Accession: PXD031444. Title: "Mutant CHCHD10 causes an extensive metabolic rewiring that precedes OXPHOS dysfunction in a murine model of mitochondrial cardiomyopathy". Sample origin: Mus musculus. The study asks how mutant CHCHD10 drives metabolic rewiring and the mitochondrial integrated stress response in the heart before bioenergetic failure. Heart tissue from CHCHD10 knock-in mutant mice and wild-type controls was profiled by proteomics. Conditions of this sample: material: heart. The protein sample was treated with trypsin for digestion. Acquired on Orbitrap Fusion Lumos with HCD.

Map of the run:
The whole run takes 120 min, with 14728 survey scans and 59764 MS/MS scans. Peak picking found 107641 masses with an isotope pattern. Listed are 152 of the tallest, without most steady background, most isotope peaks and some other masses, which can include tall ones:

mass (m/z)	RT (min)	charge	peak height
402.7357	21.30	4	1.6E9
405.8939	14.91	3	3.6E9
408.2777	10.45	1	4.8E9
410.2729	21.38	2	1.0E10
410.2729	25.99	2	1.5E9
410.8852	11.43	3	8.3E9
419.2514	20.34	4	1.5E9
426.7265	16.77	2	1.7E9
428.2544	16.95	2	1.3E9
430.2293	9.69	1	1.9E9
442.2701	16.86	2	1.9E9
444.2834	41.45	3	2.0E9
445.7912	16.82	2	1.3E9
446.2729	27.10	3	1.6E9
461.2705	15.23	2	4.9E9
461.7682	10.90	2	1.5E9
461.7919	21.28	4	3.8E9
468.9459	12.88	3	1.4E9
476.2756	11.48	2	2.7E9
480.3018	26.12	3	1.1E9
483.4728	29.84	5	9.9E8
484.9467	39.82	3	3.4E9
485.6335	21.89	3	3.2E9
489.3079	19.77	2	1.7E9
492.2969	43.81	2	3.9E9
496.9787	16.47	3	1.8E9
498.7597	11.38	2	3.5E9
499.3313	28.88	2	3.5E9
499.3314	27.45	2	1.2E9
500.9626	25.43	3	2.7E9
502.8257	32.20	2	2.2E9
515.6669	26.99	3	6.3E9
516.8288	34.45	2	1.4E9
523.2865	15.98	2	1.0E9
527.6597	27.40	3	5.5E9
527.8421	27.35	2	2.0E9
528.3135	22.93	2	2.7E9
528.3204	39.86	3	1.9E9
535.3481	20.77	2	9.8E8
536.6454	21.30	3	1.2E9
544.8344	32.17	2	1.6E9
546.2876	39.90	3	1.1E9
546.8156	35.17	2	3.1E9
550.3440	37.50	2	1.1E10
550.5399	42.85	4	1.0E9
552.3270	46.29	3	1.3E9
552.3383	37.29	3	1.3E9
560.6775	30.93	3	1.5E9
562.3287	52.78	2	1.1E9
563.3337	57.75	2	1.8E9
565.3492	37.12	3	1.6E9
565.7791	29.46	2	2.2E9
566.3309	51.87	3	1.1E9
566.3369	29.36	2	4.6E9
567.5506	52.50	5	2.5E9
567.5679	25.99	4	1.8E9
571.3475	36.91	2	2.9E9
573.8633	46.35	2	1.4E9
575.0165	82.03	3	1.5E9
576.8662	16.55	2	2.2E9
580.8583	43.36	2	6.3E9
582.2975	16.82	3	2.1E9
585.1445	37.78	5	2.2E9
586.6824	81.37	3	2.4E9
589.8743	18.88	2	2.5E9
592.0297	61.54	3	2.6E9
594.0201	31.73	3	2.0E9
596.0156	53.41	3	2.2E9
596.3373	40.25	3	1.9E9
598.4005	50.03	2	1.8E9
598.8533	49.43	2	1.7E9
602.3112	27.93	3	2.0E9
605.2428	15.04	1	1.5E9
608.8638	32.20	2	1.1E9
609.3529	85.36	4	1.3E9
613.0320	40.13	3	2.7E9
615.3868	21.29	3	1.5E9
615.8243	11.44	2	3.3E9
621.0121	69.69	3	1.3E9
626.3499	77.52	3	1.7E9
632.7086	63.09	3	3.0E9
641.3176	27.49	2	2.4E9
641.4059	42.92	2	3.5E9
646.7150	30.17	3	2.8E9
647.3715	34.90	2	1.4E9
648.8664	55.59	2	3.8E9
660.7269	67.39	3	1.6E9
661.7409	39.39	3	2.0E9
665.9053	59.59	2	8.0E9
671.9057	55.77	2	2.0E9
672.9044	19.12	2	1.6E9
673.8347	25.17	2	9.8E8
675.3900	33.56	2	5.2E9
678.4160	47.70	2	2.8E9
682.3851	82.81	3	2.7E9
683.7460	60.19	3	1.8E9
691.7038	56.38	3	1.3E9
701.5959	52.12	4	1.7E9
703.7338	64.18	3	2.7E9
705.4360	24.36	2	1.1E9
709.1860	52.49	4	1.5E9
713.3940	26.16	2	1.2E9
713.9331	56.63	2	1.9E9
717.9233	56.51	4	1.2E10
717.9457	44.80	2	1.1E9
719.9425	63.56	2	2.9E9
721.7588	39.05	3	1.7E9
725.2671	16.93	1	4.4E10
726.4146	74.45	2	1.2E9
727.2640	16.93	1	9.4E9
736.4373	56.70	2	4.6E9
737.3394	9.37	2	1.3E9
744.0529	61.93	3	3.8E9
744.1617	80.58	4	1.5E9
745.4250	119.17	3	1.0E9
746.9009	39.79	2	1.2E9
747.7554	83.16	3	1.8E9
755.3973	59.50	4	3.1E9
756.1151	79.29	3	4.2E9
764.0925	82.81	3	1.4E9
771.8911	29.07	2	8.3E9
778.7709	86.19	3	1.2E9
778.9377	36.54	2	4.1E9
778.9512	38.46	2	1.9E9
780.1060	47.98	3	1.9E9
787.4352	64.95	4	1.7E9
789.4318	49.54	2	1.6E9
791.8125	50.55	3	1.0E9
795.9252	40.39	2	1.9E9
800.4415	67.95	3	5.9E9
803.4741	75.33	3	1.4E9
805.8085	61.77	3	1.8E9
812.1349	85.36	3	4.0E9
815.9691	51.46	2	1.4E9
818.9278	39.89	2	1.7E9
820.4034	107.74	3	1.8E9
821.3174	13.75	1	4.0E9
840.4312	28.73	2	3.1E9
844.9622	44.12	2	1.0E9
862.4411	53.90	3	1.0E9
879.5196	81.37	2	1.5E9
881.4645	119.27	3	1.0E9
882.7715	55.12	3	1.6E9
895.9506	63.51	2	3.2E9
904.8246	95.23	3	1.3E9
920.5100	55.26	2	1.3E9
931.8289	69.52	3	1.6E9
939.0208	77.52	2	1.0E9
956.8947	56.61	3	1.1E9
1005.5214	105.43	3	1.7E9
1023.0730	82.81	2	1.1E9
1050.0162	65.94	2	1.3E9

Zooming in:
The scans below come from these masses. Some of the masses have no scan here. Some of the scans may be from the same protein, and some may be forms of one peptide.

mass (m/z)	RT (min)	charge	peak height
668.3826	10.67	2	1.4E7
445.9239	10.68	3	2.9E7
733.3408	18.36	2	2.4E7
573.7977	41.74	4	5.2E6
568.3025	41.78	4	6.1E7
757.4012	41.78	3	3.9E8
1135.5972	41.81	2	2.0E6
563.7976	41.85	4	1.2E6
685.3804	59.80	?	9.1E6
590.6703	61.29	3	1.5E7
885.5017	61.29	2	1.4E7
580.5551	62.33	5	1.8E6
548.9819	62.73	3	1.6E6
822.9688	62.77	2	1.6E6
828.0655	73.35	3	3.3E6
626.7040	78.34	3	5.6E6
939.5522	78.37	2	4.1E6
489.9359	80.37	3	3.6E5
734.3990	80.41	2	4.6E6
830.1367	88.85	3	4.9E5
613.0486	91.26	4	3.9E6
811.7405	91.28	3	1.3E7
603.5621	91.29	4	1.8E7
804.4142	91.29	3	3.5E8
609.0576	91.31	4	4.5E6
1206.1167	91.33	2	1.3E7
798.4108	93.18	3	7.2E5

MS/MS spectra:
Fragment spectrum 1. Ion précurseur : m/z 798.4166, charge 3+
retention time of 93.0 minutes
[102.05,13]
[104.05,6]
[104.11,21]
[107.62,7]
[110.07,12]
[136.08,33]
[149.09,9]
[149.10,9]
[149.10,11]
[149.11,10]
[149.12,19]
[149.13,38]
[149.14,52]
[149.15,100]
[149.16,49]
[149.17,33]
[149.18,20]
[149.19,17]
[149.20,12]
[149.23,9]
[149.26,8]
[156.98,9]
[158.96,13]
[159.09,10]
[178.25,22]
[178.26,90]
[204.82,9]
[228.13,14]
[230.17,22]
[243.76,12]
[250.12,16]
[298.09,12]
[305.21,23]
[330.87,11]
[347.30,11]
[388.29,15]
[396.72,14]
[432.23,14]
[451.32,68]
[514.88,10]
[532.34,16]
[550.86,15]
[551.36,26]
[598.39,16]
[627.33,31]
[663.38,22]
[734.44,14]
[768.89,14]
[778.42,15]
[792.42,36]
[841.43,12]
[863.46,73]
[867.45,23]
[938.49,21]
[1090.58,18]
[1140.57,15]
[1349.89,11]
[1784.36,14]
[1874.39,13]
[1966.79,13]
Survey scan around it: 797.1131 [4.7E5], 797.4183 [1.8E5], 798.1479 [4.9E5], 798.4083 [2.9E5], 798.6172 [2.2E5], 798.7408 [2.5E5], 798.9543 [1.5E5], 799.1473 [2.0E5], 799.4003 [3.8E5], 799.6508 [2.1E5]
Rank 1: [TMTpro]-LNMEAINYMAAD[Dehydrated]GDFK[TMTpro]
Confidence in the match: tentative
Not ruled out: [TMTpro]-LNMEAINYMAADGD[Dehydrated]FK[TMTpro] (doubtful)
Protein: Galectin-1 (Lgals1, P16045)
Annotation (best match):
- 451.32: y1
- 598.39: y2
- 867.45: y5
- 938.49: y6
- 1140.57: y8
- 532.34: b2
- 663.38: b3
- 792.42: b4
- 863.46: b5
- 1090.58: b7
- 102.05: imm(E)
- 104.05: imm(M)
- 136.08: imm(Y)
- 305.21: tag ion

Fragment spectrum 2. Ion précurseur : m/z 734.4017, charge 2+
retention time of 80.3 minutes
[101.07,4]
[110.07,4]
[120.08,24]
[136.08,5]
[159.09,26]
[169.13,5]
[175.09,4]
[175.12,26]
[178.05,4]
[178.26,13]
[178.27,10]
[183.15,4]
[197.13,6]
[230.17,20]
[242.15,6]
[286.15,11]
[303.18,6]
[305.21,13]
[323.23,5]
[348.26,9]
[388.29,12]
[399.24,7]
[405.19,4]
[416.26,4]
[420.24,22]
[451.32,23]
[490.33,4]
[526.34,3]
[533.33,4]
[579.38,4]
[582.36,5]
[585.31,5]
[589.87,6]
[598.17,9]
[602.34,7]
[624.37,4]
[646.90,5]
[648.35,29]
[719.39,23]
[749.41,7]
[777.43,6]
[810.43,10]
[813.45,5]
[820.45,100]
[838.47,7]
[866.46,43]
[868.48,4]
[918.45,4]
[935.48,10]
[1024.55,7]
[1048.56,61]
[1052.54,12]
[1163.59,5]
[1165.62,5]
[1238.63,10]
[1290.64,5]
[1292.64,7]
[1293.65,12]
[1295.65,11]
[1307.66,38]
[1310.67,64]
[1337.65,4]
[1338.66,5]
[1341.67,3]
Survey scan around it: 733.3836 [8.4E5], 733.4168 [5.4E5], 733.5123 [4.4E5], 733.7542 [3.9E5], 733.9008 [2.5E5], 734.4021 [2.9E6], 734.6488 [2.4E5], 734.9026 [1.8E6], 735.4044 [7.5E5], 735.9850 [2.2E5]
Rank 1: [TMTpro]-DIDAFWLQR
Confidence in the match: confident
Protein: U5 small nuclear ribonucleoprotein 200 kDa helicase (Snrnp200, Q6P4T2)
Annotation:
- 175.12: y1
- 303.18: y2
- 416.26: y3
- 602.34: y4
- 749.41: y5
- 820.45: y6
- 935.48: y7
- 1048.56: y8
- 420.24: b1
- 533.33: b2
- 648.35: b3
- 719.39: b4
- 866.46: b5
- 1052.54: b6
- 1165.62: b7
- 286.15: y2-NH3
- 399.24: y3-NH3
- 585.31: y4-NH3
- 918.45: y7-NH3
- 838.47: a5
- 1024.55: a6
- 242.15: int(LQ)
- 405.19: int(AFW)
- 101.07: imm(Q)
- 120.08: imm(F)
- 159.09: imm(W)
- 305.21: tag ion

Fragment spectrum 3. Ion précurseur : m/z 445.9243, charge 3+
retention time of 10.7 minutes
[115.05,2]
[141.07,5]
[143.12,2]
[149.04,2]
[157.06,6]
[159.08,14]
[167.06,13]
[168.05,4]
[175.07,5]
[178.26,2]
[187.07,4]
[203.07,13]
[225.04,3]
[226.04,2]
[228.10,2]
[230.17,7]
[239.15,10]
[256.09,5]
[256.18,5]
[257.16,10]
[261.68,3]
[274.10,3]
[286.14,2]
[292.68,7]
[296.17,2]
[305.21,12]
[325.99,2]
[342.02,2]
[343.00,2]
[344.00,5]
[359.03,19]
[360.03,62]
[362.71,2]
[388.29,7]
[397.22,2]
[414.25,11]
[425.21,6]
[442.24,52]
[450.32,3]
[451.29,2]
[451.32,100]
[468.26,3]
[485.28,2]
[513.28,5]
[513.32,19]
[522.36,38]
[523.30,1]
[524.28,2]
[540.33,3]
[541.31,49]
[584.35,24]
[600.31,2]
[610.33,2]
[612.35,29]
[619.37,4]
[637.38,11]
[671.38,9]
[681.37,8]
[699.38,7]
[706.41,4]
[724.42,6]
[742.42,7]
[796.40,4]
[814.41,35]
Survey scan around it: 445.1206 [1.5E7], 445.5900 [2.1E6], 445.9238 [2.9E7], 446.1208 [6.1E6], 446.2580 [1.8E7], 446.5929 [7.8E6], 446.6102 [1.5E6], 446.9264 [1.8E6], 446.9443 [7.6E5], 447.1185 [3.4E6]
Rank 1: VRGEVASDAK[TMTpro]
Confidence in the match: confident
Protein: Galectin-1 (Lgals1, P16045)
Annotation:
- 451.32: y1
- 522.36: y2
- 261.68: y2++
- 637.38: y3
- 724.42: y4
- 362.71: y4++
- 256.18: b2
- 442.24: b4
- 541.31: b5
- 612.35: b6
- 699.38: b7
- 814.41: b8
- 619.37: y3-H2O
- 706.41: y4-H2O
- 610.33: y9-NH3++
- 239.15: b2-NH3
- 296.17: b3-NH3
- 425.21: b4-NH3
- 523.30: b5-H2O
- 524.28: b5-NH3
- 681.37: b7-H2O
- 796.40: b8-H2O
- 414.25: a4
- 513.32: a5
- 584.35: a6
- 671.38: a7
- 141.07: int(AS-H2O)
- 159.08: int(AS)
- 175.07: int(SD-CO)
- 187.07: int(GE)
- 203.07: int(SD)
- 256.09: int(ASD-H2O)
- 274.10: int(ASD)
- 286.14: int(GEV)
- 305.21: tag ion

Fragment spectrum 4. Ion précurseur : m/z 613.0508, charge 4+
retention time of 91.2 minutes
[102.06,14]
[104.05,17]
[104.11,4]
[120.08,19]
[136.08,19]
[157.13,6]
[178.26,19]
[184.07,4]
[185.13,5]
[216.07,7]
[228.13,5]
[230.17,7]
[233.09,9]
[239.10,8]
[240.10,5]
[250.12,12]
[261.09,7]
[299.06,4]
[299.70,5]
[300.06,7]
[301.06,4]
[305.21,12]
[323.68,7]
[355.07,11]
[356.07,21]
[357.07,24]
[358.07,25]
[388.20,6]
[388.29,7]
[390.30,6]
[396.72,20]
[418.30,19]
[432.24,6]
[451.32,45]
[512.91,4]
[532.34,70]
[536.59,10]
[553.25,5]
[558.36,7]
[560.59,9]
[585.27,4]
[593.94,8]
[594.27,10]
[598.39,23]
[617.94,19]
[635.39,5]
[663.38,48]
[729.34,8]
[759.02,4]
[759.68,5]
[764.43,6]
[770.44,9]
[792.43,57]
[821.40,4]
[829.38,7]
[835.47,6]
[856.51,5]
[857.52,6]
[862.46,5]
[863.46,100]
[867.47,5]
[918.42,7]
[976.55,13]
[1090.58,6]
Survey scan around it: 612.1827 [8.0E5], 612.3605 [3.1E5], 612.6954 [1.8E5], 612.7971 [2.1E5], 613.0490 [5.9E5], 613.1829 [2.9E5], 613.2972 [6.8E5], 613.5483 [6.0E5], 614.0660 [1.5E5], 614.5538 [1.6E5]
Rank 1: [TMTpro]-LNMEAINYMAADGDFK[TMTpro] + a potassium ion in place of a proton (+37.956 Da) (site open)
Confidence in the match: fairly confident
Protein: Galectin-1 (Lgals1, P16045)
Annotation:
- 451.32: y1
- 598.39: y2
- 299.70: y2++
- 770.44: y4
- 829.38: y12++
- 418.30: b1
- 532.34: b2
- 663.38: b3
- 792.43: b4
- 863.46: b5
- 976.55: b6
- 1090.58: b7
- 390.30: a1
- 635.39: a3
- 764.43: a4
- 835.47: a5
- 157.13: int(AI-CO)
- 185.13: int(AI)
- 228.13: int(IN)
- 261.09: int(ME)
- 102.06: imm(E)
- 104.05: imm(M)
- 120.08: imm(F)
- 136.08: imm(Y)
- 305.21: tag ion

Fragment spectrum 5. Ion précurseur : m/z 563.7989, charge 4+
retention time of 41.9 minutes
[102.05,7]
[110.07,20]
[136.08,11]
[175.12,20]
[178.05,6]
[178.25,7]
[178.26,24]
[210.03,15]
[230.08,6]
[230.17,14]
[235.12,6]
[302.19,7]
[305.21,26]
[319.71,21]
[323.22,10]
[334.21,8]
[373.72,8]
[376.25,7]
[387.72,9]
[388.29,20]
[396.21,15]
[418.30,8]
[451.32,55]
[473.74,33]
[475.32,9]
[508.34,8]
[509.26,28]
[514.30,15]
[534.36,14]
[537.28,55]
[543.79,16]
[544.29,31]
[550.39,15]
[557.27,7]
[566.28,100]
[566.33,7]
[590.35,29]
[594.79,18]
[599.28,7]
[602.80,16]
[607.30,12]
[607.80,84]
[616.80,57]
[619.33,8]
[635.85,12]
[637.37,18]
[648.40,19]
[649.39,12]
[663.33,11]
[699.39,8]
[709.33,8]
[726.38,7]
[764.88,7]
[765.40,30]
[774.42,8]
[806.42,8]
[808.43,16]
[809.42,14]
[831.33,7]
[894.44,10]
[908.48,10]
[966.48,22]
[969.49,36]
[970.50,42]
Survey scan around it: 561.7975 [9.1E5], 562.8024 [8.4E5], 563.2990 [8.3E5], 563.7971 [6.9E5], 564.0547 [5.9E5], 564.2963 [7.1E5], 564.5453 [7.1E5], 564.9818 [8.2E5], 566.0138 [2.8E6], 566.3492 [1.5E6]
Rank 1: [TMTpro]-FNAHGDANTIVC[Carbamidomethyl]NT[Dehydrated]K[TMTpro]
Confidence in the match: fairly confident
Protein: Galectin-1 (Lgals1, P16045)
Annotation:
- 451.32: y1
- 534.36: y2
- 648.40: y3
- 808.43: y4
- 566.33: b2
- 637.37: b3
- 774.42: b4
- 387.72: b4++
- 473.74: b6++
- 509.26: b7++
- 566.28: b8++
- 616.80: b9++
- 396.21: y4-NH3++
- 557.27: b8-H2O++
- 607.80: b9-H2O++
- 110.07: imm(H)
- 305.21: tag ion

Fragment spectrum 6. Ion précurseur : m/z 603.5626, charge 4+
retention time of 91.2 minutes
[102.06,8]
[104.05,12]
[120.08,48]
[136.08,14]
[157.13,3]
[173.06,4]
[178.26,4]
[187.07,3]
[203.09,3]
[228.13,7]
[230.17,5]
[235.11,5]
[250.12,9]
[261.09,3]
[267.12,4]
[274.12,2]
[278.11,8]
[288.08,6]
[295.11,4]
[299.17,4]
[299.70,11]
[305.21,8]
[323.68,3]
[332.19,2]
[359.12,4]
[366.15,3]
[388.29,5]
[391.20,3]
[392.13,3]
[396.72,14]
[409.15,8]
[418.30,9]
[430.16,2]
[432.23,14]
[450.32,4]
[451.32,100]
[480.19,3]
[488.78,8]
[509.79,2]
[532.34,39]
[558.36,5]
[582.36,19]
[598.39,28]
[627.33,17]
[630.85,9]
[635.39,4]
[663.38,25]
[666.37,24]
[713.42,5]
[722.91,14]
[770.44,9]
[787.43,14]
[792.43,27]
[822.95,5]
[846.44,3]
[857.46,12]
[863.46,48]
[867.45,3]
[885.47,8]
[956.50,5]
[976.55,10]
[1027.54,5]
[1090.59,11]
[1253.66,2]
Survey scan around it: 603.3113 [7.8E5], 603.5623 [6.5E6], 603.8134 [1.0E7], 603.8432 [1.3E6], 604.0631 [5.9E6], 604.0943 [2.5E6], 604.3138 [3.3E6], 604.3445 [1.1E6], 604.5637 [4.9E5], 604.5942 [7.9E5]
Compared with scan 4, this peptide measures about 37.95 Da lighter. Recurring here: that scan's b4, b5, b6, b7, y1, y2, y2++ and y4.
Rank 1: [TMTpro]-LNMEAINYMAADGDFK[TMTpro]
Confidence in the match: confident
Protein: Galectin-1 (Lgals1, P16045)
Annotation:
- 451.32: y1
- 598.39: y2
- 299.70: y2++
- 713.42: y3
- 770.44: y4
- 885.47: y5
- 956.50: y6
- 1027.54: y7
- 418.30: b1
- 532.34: b2
- 663.38: b3
- 792.43: b4
- 863.46: b5
- 976.55: b6
- 1090.59: b7
- 1253.66: b8
- 867.45: y5-H2O
- 846.44: b5-NH3
- 635.39: a3
- 173.06: int(DG)
- 187.07: int(AD)
- 203.09: int(MA)
- 228.13: int(IN)
- 250.12: int(NY-CO)
- 261.09: int(ME)
- 267.12: int(YM-CO)
- 274.12: int(MAA)
- 278.11: int(NY)
- 288.08: int(DGD)
- 295.11: int(YM)
- 299.17: int(AIN)
- 359.12: int(ADGD)
- 366.15: int(YMA)
- 391.20: int(INY)
- 409.15: int(NYM)
- 480.19: int(NYMA)
- 102.06: imm(E)
- 104.05: imm(M)
- 120.08: imm(F)
- 136.08: imm(Y)
- 305.21: tag ion

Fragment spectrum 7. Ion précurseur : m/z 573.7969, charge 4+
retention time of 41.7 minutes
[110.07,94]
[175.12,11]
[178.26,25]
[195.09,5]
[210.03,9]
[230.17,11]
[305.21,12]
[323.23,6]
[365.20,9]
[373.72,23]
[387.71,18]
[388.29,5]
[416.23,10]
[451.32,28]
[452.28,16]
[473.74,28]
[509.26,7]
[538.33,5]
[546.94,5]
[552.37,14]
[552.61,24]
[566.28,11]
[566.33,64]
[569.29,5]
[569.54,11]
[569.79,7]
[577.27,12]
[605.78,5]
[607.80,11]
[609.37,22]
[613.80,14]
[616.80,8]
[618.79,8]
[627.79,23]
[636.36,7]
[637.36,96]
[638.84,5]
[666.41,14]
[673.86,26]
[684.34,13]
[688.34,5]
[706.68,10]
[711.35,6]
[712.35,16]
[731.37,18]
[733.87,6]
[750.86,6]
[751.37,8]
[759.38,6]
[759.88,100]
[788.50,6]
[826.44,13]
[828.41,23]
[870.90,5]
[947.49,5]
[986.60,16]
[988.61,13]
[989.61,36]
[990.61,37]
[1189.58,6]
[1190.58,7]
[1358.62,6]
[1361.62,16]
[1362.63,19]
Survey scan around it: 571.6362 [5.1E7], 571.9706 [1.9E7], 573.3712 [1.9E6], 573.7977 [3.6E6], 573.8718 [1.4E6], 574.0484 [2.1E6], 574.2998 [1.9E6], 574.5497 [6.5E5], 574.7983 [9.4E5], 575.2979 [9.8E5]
Rank 1: none found

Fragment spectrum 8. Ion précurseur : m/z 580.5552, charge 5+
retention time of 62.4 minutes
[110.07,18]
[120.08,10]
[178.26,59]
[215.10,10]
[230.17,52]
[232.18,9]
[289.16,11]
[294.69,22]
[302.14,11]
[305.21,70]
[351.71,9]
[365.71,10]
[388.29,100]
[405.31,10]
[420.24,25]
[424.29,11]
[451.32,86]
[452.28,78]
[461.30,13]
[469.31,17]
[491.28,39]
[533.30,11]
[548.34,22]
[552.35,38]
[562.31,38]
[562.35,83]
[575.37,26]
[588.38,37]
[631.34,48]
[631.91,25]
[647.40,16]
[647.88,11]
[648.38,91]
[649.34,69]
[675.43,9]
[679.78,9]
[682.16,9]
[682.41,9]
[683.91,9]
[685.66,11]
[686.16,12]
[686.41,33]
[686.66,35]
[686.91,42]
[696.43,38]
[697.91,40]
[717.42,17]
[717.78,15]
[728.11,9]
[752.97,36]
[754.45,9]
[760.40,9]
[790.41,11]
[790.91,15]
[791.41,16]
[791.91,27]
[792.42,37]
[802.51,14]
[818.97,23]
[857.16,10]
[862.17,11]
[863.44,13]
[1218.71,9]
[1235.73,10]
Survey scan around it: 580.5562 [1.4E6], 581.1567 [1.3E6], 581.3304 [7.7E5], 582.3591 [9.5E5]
Rank 1: [TMTpro]-DAASVDK[TMTpro]VLELK[TMTpro]EHK[TMTpro]
Confidence in the match: confident
Protein: Heterogeneous nuclear ribonucleoprotein D-like (Hnrnpdl, Q9Z130)
Annotation:
- 451.32: y1
- 588.38: y2
- 294.69: y2++
- 717.42: y3
- 575.37: y4++
- 631.91: y5++
- 696.43: y6++
- 752.97: y7++
- 802.51: y8++
- 717.78: y10+++
- 420.24: b1
- 491.28: b2
- 562.31: b3
- 649.34: b4
- 863.44: b6
- 648.38: b7++
- 697.91: b8++
- 754.45: b9++
- 818.97: b10++
- 728.11: b12+++
- 631.34: b4-H2O
- 215.10: int(VD)
- 302.14: int(SVD)
- 548.34: int(DK[TMTpro])
- 562.35: int(K[TMTpro]E)
- 647.40: int(VDK[TMTpro])
- 675.43: int(ELK[TMTpro])
- 110.07: imm(H)
- 305.21: tag ion

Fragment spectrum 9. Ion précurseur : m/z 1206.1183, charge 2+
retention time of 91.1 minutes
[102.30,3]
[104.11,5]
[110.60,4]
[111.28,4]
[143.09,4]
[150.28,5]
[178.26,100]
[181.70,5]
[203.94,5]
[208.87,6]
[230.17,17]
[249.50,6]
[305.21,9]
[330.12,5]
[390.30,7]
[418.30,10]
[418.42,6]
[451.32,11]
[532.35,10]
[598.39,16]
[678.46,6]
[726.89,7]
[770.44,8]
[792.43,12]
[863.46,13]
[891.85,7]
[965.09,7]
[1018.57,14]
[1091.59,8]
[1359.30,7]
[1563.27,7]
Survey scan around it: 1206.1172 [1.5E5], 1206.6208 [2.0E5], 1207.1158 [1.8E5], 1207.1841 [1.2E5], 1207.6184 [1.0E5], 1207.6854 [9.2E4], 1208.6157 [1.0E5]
The same neutral mass as scan 6, in a different charge state and at about the same time. The peaks in common include that scan's b1, b2, b4, b5, y1, y2 and y4.
Rank 1: [TMTpro]-LNMEAINYMAADGDFK[TMTpro]
Confidence in the match: fairly confident
Protein: Galectin-1 (Lgals1, P16045)
Annotation:
- 451.32: y1
- 598.39: y2
- 770.44: y4
- 418.30: b1
- 532.35: b2
- 792.43: b4
- 863.46: b5
- 390.30: a1
- 305.21: tag ion

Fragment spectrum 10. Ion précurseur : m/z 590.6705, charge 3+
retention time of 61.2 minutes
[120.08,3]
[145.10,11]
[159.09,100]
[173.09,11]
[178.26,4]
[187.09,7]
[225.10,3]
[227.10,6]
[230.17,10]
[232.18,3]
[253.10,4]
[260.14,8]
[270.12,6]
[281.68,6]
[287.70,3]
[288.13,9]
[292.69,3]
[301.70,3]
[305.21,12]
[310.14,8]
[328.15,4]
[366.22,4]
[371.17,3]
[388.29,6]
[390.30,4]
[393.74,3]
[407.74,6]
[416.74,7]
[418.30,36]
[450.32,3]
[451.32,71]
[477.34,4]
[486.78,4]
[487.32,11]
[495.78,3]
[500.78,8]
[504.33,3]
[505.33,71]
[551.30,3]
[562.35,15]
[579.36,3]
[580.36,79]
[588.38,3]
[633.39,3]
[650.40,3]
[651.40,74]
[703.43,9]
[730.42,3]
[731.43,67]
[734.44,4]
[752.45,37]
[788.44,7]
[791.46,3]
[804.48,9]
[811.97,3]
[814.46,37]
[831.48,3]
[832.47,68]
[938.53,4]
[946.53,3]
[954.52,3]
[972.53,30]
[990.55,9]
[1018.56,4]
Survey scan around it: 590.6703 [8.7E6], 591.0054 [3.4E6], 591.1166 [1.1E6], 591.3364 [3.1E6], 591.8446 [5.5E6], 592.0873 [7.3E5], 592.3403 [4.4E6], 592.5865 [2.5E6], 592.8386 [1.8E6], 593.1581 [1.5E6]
Rank 1: [TMTpro]-LSPETWTAEK[TMTpro]
Confidence in the match: confident
Protein: NADH dehydrogenase [ubiquinone] 1 alpha subcomplex assembly factor 4 (Ndufaf4, Q9D1H6)
Annotation:
- 451.32: y1
- 580.36: y2
- 651.40: y3
- 752.45: y4
- 938.53: y5
- 418.30: b1
- 505.33: b2
- 731.43: b4
- 832.47: b5
- 1018.56: b6
- 562.35: y2-H2O
- 281.68: y2-H2O++
- 633.39: y3-H2O
- 734.44: y4-H2O
- 487.32: b2-H2O
- 814.46: b5-H2O
- 390.30: a1
- 477.34: a2
- 703.43: a4
- 804.48: a5
- 145.10: int(TA-CO)
- 173.09: int(TA)
- 227.10: int(PE)
- 260.14: int(TW-CO)
- 270.12: int(TW-H2O)
- 288.13: int(TW)
- 310.14: int(PET-H2O)
- 328.15: int(PET)
- 159.09: imm(W)
- 305.21: tag ion

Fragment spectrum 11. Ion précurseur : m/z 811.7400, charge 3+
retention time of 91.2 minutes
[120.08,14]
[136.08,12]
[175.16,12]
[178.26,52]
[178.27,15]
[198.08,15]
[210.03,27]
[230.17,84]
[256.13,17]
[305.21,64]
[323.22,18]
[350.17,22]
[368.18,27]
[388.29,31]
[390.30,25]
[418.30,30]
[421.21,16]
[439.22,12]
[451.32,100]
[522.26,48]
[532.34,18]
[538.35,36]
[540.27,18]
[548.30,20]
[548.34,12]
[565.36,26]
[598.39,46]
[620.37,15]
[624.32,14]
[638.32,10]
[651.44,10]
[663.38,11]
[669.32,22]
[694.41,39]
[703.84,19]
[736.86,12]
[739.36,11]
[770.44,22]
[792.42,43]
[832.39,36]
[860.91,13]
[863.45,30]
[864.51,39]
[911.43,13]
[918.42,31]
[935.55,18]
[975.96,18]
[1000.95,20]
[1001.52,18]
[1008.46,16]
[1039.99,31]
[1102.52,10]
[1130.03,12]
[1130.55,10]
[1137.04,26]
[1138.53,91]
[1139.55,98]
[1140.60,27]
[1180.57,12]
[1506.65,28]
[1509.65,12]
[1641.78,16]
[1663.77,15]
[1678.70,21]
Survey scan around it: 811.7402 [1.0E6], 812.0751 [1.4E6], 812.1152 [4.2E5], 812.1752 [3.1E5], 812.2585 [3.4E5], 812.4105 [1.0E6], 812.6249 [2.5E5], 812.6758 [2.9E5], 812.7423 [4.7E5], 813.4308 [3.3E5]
Compared with scan 9, this peptide measures about 21.98 Da heavier. Recurring here: scan 9's b1, b2, b4, b5, y1, y2 and y4.
Rank 1: [TMTpro]-LNMEAINYMAADGDFK[TMTpro] plus a sodium ion in place of a proton (+21.982 Da), site not determined
Confidence in the match: fairly confident
Protein: Galectin-1 (Lgals1, P16045)
Annotation:
- 451.32: y1
- 598.39: y2
- 770.44: y4
- 1180.57: y8
- 1641.78: y12
- 1008.46: y15++
- 418.30: b1
- 532.34: b2
- 663.38: b3
- 792.42: b4
- 863.45: b5
- 1663.77: b12
- 390.30: a1
- 120.08: imm(F)
- 136.08: imm(Y)
- 305.21: tag ion

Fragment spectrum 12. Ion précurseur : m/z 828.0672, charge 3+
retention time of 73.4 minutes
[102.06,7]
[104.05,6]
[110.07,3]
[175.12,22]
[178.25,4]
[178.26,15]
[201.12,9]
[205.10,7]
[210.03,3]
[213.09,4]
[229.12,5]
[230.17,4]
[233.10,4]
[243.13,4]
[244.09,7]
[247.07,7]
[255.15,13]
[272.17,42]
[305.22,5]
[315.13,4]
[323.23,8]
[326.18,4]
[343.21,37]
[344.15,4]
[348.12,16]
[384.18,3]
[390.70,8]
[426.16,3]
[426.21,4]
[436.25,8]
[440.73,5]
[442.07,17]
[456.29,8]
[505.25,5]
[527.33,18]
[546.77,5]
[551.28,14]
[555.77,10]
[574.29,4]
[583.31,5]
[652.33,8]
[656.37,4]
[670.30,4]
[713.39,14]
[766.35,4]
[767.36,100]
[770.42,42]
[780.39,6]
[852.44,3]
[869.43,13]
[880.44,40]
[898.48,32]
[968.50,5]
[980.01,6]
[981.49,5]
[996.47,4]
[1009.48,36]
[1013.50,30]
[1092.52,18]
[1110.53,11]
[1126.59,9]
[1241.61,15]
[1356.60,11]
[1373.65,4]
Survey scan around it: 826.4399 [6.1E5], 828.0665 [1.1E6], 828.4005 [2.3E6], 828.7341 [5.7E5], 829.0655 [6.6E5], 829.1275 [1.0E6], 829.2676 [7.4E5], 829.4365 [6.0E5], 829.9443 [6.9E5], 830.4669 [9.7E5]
Rank 1: [TMTpro]-MDTDLETMDLDQGGEALAPR
Confidence in the match: confident
Protein: U5 small nuclear ribonucleoprotein 200 kDa helicase (Snrnp200, Q6P4T2)
Annotation:
- 175.12: y1
- 272.17: y2
- 343.21: y3
- 456.29: y4
- 527.33: y5
- 656.37: y6
- 713.39: y7
- 770.42: y8
- 898.48: y9
- 1013.50: y10
- 1126.59: y11
- 1241.61: y12
- 436.25: b1
- 551.28: b2
- 652.33: b3
- 767.36: b4
- 880.44: b5
- 1009.48: b6
- 1110.53: b7
- 1356.60: b9
- 255.15: y2-NH3
- 326.18: y3-NH3
- 996.47: y10-NH3
- 1092.52: b7-H2O
- 852.44: a5
- 981.49: a6
- 201.12: int(DL-CO)
- 205.10: int(TM-CO)
- 229.12: int(DL)
- 233.10: int(TM)
- 243.13: int(LE)
- 244.09: int(DQ)
- 247.07: int(MD)
- 315.13: int(GGEA)
- 344.15: int(DLD)
- 348.12: int(TMD)
- 102.06: imm(E)
- 104.05: imm(M)
- 305.22: tag ion

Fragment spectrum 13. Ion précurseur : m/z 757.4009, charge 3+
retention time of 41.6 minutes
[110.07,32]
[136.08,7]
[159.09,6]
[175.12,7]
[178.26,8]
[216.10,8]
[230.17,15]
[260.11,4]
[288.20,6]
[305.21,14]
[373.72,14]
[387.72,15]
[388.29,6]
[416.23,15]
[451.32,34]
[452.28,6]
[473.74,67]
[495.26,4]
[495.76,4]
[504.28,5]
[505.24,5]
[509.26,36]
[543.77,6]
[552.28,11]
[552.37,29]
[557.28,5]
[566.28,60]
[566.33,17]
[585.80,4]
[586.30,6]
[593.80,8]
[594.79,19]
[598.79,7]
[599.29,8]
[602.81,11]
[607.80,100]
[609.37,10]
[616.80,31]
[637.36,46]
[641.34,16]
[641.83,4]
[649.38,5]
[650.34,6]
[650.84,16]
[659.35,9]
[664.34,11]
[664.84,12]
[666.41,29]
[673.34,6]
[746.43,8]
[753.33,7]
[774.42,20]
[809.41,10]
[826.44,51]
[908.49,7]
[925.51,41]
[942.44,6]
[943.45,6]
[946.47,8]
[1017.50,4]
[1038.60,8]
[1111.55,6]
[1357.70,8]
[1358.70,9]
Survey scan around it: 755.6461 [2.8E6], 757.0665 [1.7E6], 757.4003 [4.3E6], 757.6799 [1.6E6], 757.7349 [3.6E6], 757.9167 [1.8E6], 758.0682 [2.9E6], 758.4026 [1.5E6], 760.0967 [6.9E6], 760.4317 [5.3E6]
Relative to scan 5, the neutral mass is about 18.01 Da heavier. The peaks in common include scan 5's b3, b4, b4++, b6++, b7++, b8++, b9++ and y1. Moved by the same mass: scan 5's y2 to 552.37, y3 to 666.41, y4 to 826.44.
Rank 1: [TMTpro]-FNAHGDANTIVC[Carbamidomethyl]NTK[TMTpro]
Confidence in the match: confident
Protein: Galectin-1 (Lgals1, P16045)
Annotation:
- 451.32: y1
- 552.37: y2
- 666.41: y3
- 826.44: y4
- 925.51: y5
- 1038.60: y6
- 452.28: b1
- 566.33: b2
- 637.36: b3
- 774.42: b4
- 387.72: b4++
- 416.23: b5++
- 946.47: b6
- 473.74: b6++
- 1017.50: b7
- 509.26: b7++
- 566.28: b8++
- 616.80: b9++
- 673.34: b10++
- 649.38: y3-NH3
- 809.41: y4-NH3
- 908.49: y5-NH3
- 557.28: b8-H2O++
- 607.80: b9-H2O++
- 664.34: b10-H2O++
- 609.37: a3
- 746.43: a4
- 216.10: int(NT)
- 260.11: int(VC[Carbamidomethyl])
- 110.07: imm(H)
- 305.21: tag ion
- 664.84: b10-H2O++ iso1

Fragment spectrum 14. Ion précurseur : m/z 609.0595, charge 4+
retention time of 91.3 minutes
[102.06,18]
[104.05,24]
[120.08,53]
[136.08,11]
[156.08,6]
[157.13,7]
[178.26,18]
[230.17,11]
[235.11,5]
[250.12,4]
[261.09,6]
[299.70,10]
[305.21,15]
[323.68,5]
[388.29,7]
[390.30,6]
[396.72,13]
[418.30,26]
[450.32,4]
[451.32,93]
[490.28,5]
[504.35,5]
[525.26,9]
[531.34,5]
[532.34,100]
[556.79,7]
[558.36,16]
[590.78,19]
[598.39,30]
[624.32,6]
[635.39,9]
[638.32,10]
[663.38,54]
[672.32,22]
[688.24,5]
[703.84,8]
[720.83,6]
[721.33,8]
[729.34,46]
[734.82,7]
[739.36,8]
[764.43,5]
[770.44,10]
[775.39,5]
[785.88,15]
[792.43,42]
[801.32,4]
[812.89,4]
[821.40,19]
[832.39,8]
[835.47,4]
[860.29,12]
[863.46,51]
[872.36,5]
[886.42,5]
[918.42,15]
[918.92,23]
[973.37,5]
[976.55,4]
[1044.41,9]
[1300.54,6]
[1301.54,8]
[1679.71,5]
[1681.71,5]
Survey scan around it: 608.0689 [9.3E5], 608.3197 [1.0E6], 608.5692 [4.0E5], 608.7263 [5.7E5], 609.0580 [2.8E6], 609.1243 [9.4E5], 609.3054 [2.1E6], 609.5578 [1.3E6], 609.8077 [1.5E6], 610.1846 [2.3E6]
Same neutral mass as scan 11, at another charge and at about the same time. The peaks in common include that scan's b1, b2, b3, b4, b5, y1, y2 and y4.
Rank 1: [TMTpro]-LNMEAINYMAADGDFK[TMTpro] + a sodium ion in place of a proton (+21.982 Da) (site open)
Confidence in the match: fairly confident
Protein: Galectin-1 (Lgals1, P16045)
Annotation:
- 451.32: y1
- 598.39: y2
- 299.70: y2++
- 770.44: y4
- 525.26: y7++
- 590.78: y8++
- 672.32: y9++
- 729.34: y10++
- 785.88: y11++
- 821.40: y12++
- 418.30: b1
- 532.34: b2
- 663.38: b3
- 792.43: b4
- 863.46: b5
- 976.55: b6
- 720.83: y10-NH3++
- 812.89: y12-NH3++
- 390.30: a1
- 504.35: a2
- 635.39: a3
- 764.43: a4
- 835.47: a5
- 261.09: int(ME)
- 102.06: imm(E)
- 104.05: imm(M)
- 120.08: imm(F)
- 136.08: imm(Y)
- 305.21: tag ion
- 721.33: y10-NH3++ iso1

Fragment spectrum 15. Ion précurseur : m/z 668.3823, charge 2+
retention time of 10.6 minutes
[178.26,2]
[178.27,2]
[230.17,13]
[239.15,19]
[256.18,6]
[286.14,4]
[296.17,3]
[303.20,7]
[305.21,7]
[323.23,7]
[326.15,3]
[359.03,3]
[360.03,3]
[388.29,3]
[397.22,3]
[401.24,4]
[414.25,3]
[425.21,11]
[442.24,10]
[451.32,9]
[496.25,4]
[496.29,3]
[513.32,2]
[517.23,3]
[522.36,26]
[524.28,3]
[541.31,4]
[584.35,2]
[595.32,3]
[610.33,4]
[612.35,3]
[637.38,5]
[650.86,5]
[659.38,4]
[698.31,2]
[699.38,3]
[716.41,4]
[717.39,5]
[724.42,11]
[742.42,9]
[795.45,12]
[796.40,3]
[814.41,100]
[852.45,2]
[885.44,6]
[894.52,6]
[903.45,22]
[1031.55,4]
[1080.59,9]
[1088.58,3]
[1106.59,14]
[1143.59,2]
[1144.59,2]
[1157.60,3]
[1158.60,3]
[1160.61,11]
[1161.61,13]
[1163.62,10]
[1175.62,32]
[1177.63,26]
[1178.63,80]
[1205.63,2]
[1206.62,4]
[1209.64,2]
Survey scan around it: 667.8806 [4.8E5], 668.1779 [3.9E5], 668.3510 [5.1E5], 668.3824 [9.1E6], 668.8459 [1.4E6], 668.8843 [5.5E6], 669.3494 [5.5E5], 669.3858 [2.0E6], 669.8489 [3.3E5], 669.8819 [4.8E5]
Same neutral mass as scan 3, at another charge and at about the same time. Recurring here: that scan's b5, b6, b7, b8, y1, y2, y3 and y4.
Rank 1: VRGEVASDAK[TMTpro]
Confidence in the match: confident
Protein: Galectin-1 (Lgals1, P16045)
Annotation:
- 451.32: y1
- 522.36: y2
- 637.38: y3
- 724.42: y4
- 795.45: y5
- 894.52: y6
- 1080.59: y8
- 256.18: b2
- 442.24: b4
- 541.31: b5
- 612.35: b6
- 699.38: b7
- 814.41: b8
- 885.44: b9
- 610.33: y9-NH3++
- 239.15: b2-NH3
- 296.17: b3-NH3
- 425.21: b4-NH3
- 524.28: b5-NH3
- 595.32: b6-NH3
- 796.40: b8-H2O
- 414.25: a4
- 513.32: a5
- 584.35: a6
- 659.38: p-H2O++
- 286.14: int(GEV)
- 305.21: tag ion

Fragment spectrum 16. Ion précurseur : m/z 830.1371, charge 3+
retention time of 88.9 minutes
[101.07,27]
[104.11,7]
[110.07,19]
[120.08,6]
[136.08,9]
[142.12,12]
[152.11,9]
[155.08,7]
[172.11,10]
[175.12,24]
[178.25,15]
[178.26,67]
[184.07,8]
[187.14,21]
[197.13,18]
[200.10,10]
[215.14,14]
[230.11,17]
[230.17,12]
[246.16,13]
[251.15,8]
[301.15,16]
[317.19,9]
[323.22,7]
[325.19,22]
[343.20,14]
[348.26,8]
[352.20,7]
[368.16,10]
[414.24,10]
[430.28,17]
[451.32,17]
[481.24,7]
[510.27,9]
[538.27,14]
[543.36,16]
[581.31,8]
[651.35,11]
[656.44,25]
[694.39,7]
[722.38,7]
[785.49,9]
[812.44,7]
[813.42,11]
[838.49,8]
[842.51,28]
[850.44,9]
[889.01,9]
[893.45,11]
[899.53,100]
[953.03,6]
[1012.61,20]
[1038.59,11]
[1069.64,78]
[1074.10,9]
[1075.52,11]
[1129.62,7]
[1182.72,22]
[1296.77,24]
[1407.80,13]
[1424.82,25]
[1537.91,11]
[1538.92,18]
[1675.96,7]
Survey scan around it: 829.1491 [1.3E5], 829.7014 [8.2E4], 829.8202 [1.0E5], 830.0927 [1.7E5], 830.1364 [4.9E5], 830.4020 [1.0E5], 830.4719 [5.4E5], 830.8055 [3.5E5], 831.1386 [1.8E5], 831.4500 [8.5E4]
Rank 1: LTQAAVETHLQNLGLGGELLLAAR
Confidence in the match: confident
Protein: Atypical kinase COQ8A, mitochondrial (Coq8a, Q60936)
Annotation:
- 175.12: y1
- 246.16: y2
- 317.19: y3
- 430.28: y4
- 543.36: y5
- 656.44: y6
- 785.49: y7
- 842.51: y8
- 899.53: y9
- 1012.61: y10
- 1069.64: y11
- 1182.72: y12
- 1296.77: y13
- 1424.82: y14
- 1537.91: y15
- 953.03: y18++
- 215.14: b2
- 343.20: b3
- 414.24: b4
- 1407.80: y14-NH3
- 197.13: b2-H2O
- 325.19: b3-H2O
- 187.14: a2
- 172.11: int(QA-CO)
- 200.10: int(QA)
- 230.11: int(TQ)
- 251.15: int(HL)
- 301.15: int(TQA)
- 352.20: int(THL)
- 368.16: int(ETH)
- 481.24: int(ETHL)
- 101.07: imm(Q)
- 110.07: imm(H)
- 1538.92: y15 iso1

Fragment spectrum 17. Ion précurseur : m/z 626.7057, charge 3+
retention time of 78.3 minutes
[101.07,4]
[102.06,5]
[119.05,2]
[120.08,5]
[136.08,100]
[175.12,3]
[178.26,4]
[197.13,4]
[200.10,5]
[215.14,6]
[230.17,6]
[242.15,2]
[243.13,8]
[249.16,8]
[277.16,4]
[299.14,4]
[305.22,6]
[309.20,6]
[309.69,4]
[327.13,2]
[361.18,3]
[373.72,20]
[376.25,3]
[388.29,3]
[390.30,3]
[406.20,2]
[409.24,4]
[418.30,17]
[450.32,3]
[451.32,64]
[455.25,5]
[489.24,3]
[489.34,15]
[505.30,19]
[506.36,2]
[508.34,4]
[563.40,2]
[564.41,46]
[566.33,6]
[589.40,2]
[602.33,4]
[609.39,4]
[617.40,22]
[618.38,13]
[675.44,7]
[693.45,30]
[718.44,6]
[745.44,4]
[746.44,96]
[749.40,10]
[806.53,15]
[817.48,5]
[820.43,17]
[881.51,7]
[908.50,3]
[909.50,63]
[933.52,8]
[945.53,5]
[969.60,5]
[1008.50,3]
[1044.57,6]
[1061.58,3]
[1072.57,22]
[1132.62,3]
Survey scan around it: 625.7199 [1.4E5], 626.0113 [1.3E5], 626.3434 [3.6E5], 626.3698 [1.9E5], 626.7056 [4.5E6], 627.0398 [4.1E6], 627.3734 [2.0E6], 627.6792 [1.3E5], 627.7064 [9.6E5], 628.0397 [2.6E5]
Rank 1: [TMTpro]-IAQEYYLELK[TMTpro]
Confidence in the match: fairly confident
Protein: NADH dehydrogenase [ubiquinone] 1 alpha subcomplex assembly factor 4 (Ndufaf4, Q9D1H6)
Annotation:
- 451.32: y1
- 564.41: y2
- 693.45: y3
- 806.53: y4
- 969.60: y5
- 418.30: b1
- 489.34: b2
- 617.40: b3
- 746.44: b4
- 909.50: b5
- 1072.57: b6
- 675.44: y3-H2O
- 390.30: a1
- 589.40: a3
- 718.44: a4
- 881.51: a5
- 1044.57: a6
- 200.10: int(AQ)
- 215.14: int(LE-CO)
- 243.13: int(LE)
- 249.16: int(YL-CO)
- 277.16: int(YL)
- 299.14: int(YY-CO)
- 327.13: int(YY)
- 406.20: int(YLE)
- 101.07: imm(Q)
- 102.06: imm(E)
- 136.08: imm(Y)
- 305.22: tag ion

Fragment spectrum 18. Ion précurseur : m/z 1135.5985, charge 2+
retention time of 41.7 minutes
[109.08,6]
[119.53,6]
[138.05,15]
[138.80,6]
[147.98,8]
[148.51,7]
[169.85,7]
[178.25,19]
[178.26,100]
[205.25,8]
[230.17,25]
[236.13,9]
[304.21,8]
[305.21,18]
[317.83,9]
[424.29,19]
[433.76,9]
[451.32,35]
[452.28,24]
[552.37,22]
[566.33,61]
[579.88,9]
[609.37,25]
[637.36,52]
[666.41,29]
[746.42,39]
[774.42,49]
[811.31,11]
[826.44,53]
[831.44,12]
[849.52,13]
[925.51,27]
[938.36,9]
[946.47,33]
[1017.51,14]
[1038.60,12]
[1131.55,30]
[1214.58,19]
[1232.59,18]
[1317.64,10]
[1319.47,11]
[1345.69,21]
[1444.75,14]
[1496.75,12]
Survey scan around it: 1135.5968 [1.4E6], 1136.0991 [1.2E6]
The same neutral mass as scan 13, in a different charge state and at about the same time. The peaks in common include that scan's b6, b7, y1, y2, y3, y4, y5 and y6.
Rank 1: [TMTpro]-FNAHGDANTIVC[Carbamidomethyl]NTK[TMTpro]
Confidence in the match: confident
Protein: Galectin-1 (Lgals1, P16045)
Annotation:
- 451.32: y1
- 552.37: y2
- 666.41: y3
- 826.44: y4
- 925.51: y5
- 1038.60: y6
- 452.28: b1
- 566.33: b2
- 637.36: b3
- 774.42: b4
- 831.44: b5
- 946.47: b6
- 1017.51: b7
- 1131.55: b8
- 1232.59: b9
- 1345.69: b10
- 1444.75: b11
- 1214.58: b9-H2O
- 424.29: a1
- 609.37: a3
- 746.42: a4
- 305.21: tag ion

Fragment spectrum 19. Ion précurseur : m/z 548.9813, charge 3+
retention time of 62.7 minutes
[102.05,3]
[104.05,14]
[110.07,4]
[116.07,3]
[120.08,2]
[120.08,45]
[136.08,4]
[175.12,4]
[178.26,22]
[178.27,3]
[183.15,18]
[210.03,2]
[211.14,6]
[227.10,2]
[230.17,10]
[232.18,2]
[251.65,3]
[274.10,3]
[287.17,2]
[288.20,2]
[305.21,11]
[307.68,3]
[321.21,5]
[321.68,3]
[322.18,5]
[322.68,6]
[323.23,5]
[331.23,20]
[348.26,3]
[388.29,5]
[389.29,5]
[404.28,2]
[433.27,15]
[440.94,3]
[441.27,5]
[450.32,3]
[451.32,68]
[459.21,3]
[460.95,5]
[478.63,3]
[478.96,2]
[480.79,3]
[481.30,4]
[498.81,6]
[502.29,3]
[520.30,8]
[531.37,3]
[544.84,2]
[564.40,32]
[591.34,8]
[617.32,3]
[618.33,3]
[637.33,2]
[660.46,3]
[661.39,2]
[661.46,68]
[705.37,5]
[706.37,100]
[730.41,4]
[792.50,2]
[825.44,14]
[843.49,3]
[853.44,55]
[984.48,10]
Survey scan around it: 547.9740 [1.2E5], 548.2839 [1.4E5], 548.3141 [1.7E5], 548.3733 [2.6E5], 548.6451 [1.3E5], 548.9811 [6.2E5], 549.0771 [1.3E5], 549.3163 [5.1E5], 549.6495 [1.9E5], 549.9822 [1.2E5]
Rank 1: [TMTpro]-QSADFMPLK[TMTpro]
Confidence in the match: confident
Protein: Atypical kinase COQ8A, mitochondrial (Coq8a, Q60936)
Annotation:
- 451.32: y1
- 564.40: y2
- 661.46: y3
- 331.23: y3++
- 792.50: y4
- 433.27: b1
- 520.30: b2
- 591.34: b3
- 706.37: b4
- 853.44: b5
- 984.48: b6
- 502.29: b2-H2O
- 825.44: a5
- 183.15: int(PL-CO)
- 211.14: int(PL)
- 274.10: int(SAD)
- 104.05: imm(M)
- 120.08: imm(F)
- 305.21: tag ion

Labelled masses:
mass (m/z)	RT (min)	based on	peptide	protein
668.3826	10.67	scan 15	VRGEVASDAK[TMTpro]	Lgals1
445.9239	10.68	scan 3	VRGEVASDAK[TMTpro]	Lgals1
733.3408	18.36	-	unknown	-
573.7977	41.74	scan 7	unknown	-
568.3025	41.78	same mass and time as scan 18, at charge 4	[TMTpro]-FNAHGDANTIVC[Carbamidomethyl]NTK[TMTpro]	Lgals1
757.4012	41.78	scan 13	[TMTpro]-FNAHGDANTIVC[Carbamidomethyl]NTK[TMTpro]	Lgals1
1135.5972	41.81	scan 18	[TMTpro]-FNAHGDANTIVC[Carbamidomethyl]NTK[TMTpro]	Lgals1
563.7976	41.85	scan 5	[TMTpro]-FNAHGDANTIVC[Carbamidomethyl]NT[Dehydrated]K[TMTpro]	Lgals1
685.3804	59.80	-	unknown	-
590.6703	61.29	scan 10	[TMTpro]-LSPETWTAEK[TMTpro]	Ndufaf4
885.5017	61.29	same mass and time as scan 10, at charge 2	[TMTpro]-LSPETWTAEK[TMTpro]	Ndufaf4
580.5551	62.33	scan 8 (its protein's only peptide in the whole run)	[TMTpro]-DAASVDK[TMTpro]VLELK[TMTpro]EHK[TMTpro]	Hnrnpdl (rests on one peptide)
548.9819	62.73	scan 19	[TMTpro]-QSADFMPLK[TMTpro]	Coq8a
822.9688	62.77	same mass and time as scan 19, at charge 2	[TMTpro]-QSADFMPLK[TMTpro]	Coq8a
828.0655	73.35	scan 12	[TMTpro]-MDTDLETMDLDQGGEALAPR	Snrnp200
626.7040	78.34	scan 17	[TMTpro]-IAQEYYLELK[TMTpro]	Ndufaf4
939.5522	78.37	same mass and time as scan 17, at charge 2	[TMTpro]-IAQEYYLELK[TMTpro]	Ndufaf4
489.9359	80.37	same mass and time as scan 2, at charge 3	[TMTpro]-DIDAFWLQR	Snrnp200
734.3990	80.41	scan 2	[TMTpro]-DIDAFWLQR	Snrnp200
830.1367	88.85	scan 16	LTQAAVETHLQNLGLGGELLLAAR	Coq8a
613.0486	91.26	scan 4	[TMTpro]-LNMEAINYMAADGDFK[TMTpro] + a potassium ion in place of a proton (+37.956 Da) (site open)	Lgals1
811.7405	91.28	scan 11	[TMTpro]-LNMEAINYMAADGDFK[TMTpro] + a sodium ion in place of a proton (+21.982 Da) (site open)	Lgals1
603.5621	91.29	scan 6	[TMTpro]-LNMEAINYMAADGDFK[TMTpro]	Lgals1
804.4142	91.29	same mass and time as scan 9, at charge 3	[TMTpro]-LNMEAINYMAADGDFK[TMTpro]	Lgals1
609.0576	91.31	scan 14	[TMTpro]-LNMEAINYMAADGDFK[TMTpro], carrying a sodium ion in place of a proton (+21.982 Da) at an undetermined site	Lgals1
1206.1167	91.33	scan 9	[TMTpro]-LNMEAINYMAADGDFK[TMTpro]	Lgals1
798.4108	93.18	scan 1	[TMTpro]-LNMEAINYMAAD[Dehydrated]GDFK[TMTpro] (site uncertain)	Lgals1

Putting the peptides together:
- Scans 1, 3, 4, 5, 6, 9, 11, 13, 14, 15 and 18: 3 peptides of Galectin-1 (Lgals1, P16045). These scans cover residues 20-29, 50-64 and 113-128 of its 135 residues.
- Scans 2 and 12: 2 peptides of U5 small nuclear ribonucleoprotein 200 kDa helicase (Snrnp200, Q6P4T2). These scans cover residues 262-270 and 387-406 of its 2136 residues.
- Scans 10 and 17: 2 peptides of NADH dehydrogenase [ubiquinone] 1 alpha subcomplex assembly factor 4 (Ndufaf4, Q9D1H6). These scans cover residues 126-145 of its 173 residues.
- Scans 16 and 19: 2 peptides of Atypical kinase COQ8A, mitochondrial (Coq8a, Q60936). These scans cover residues 18-41 and 299-307 of its 645 residues.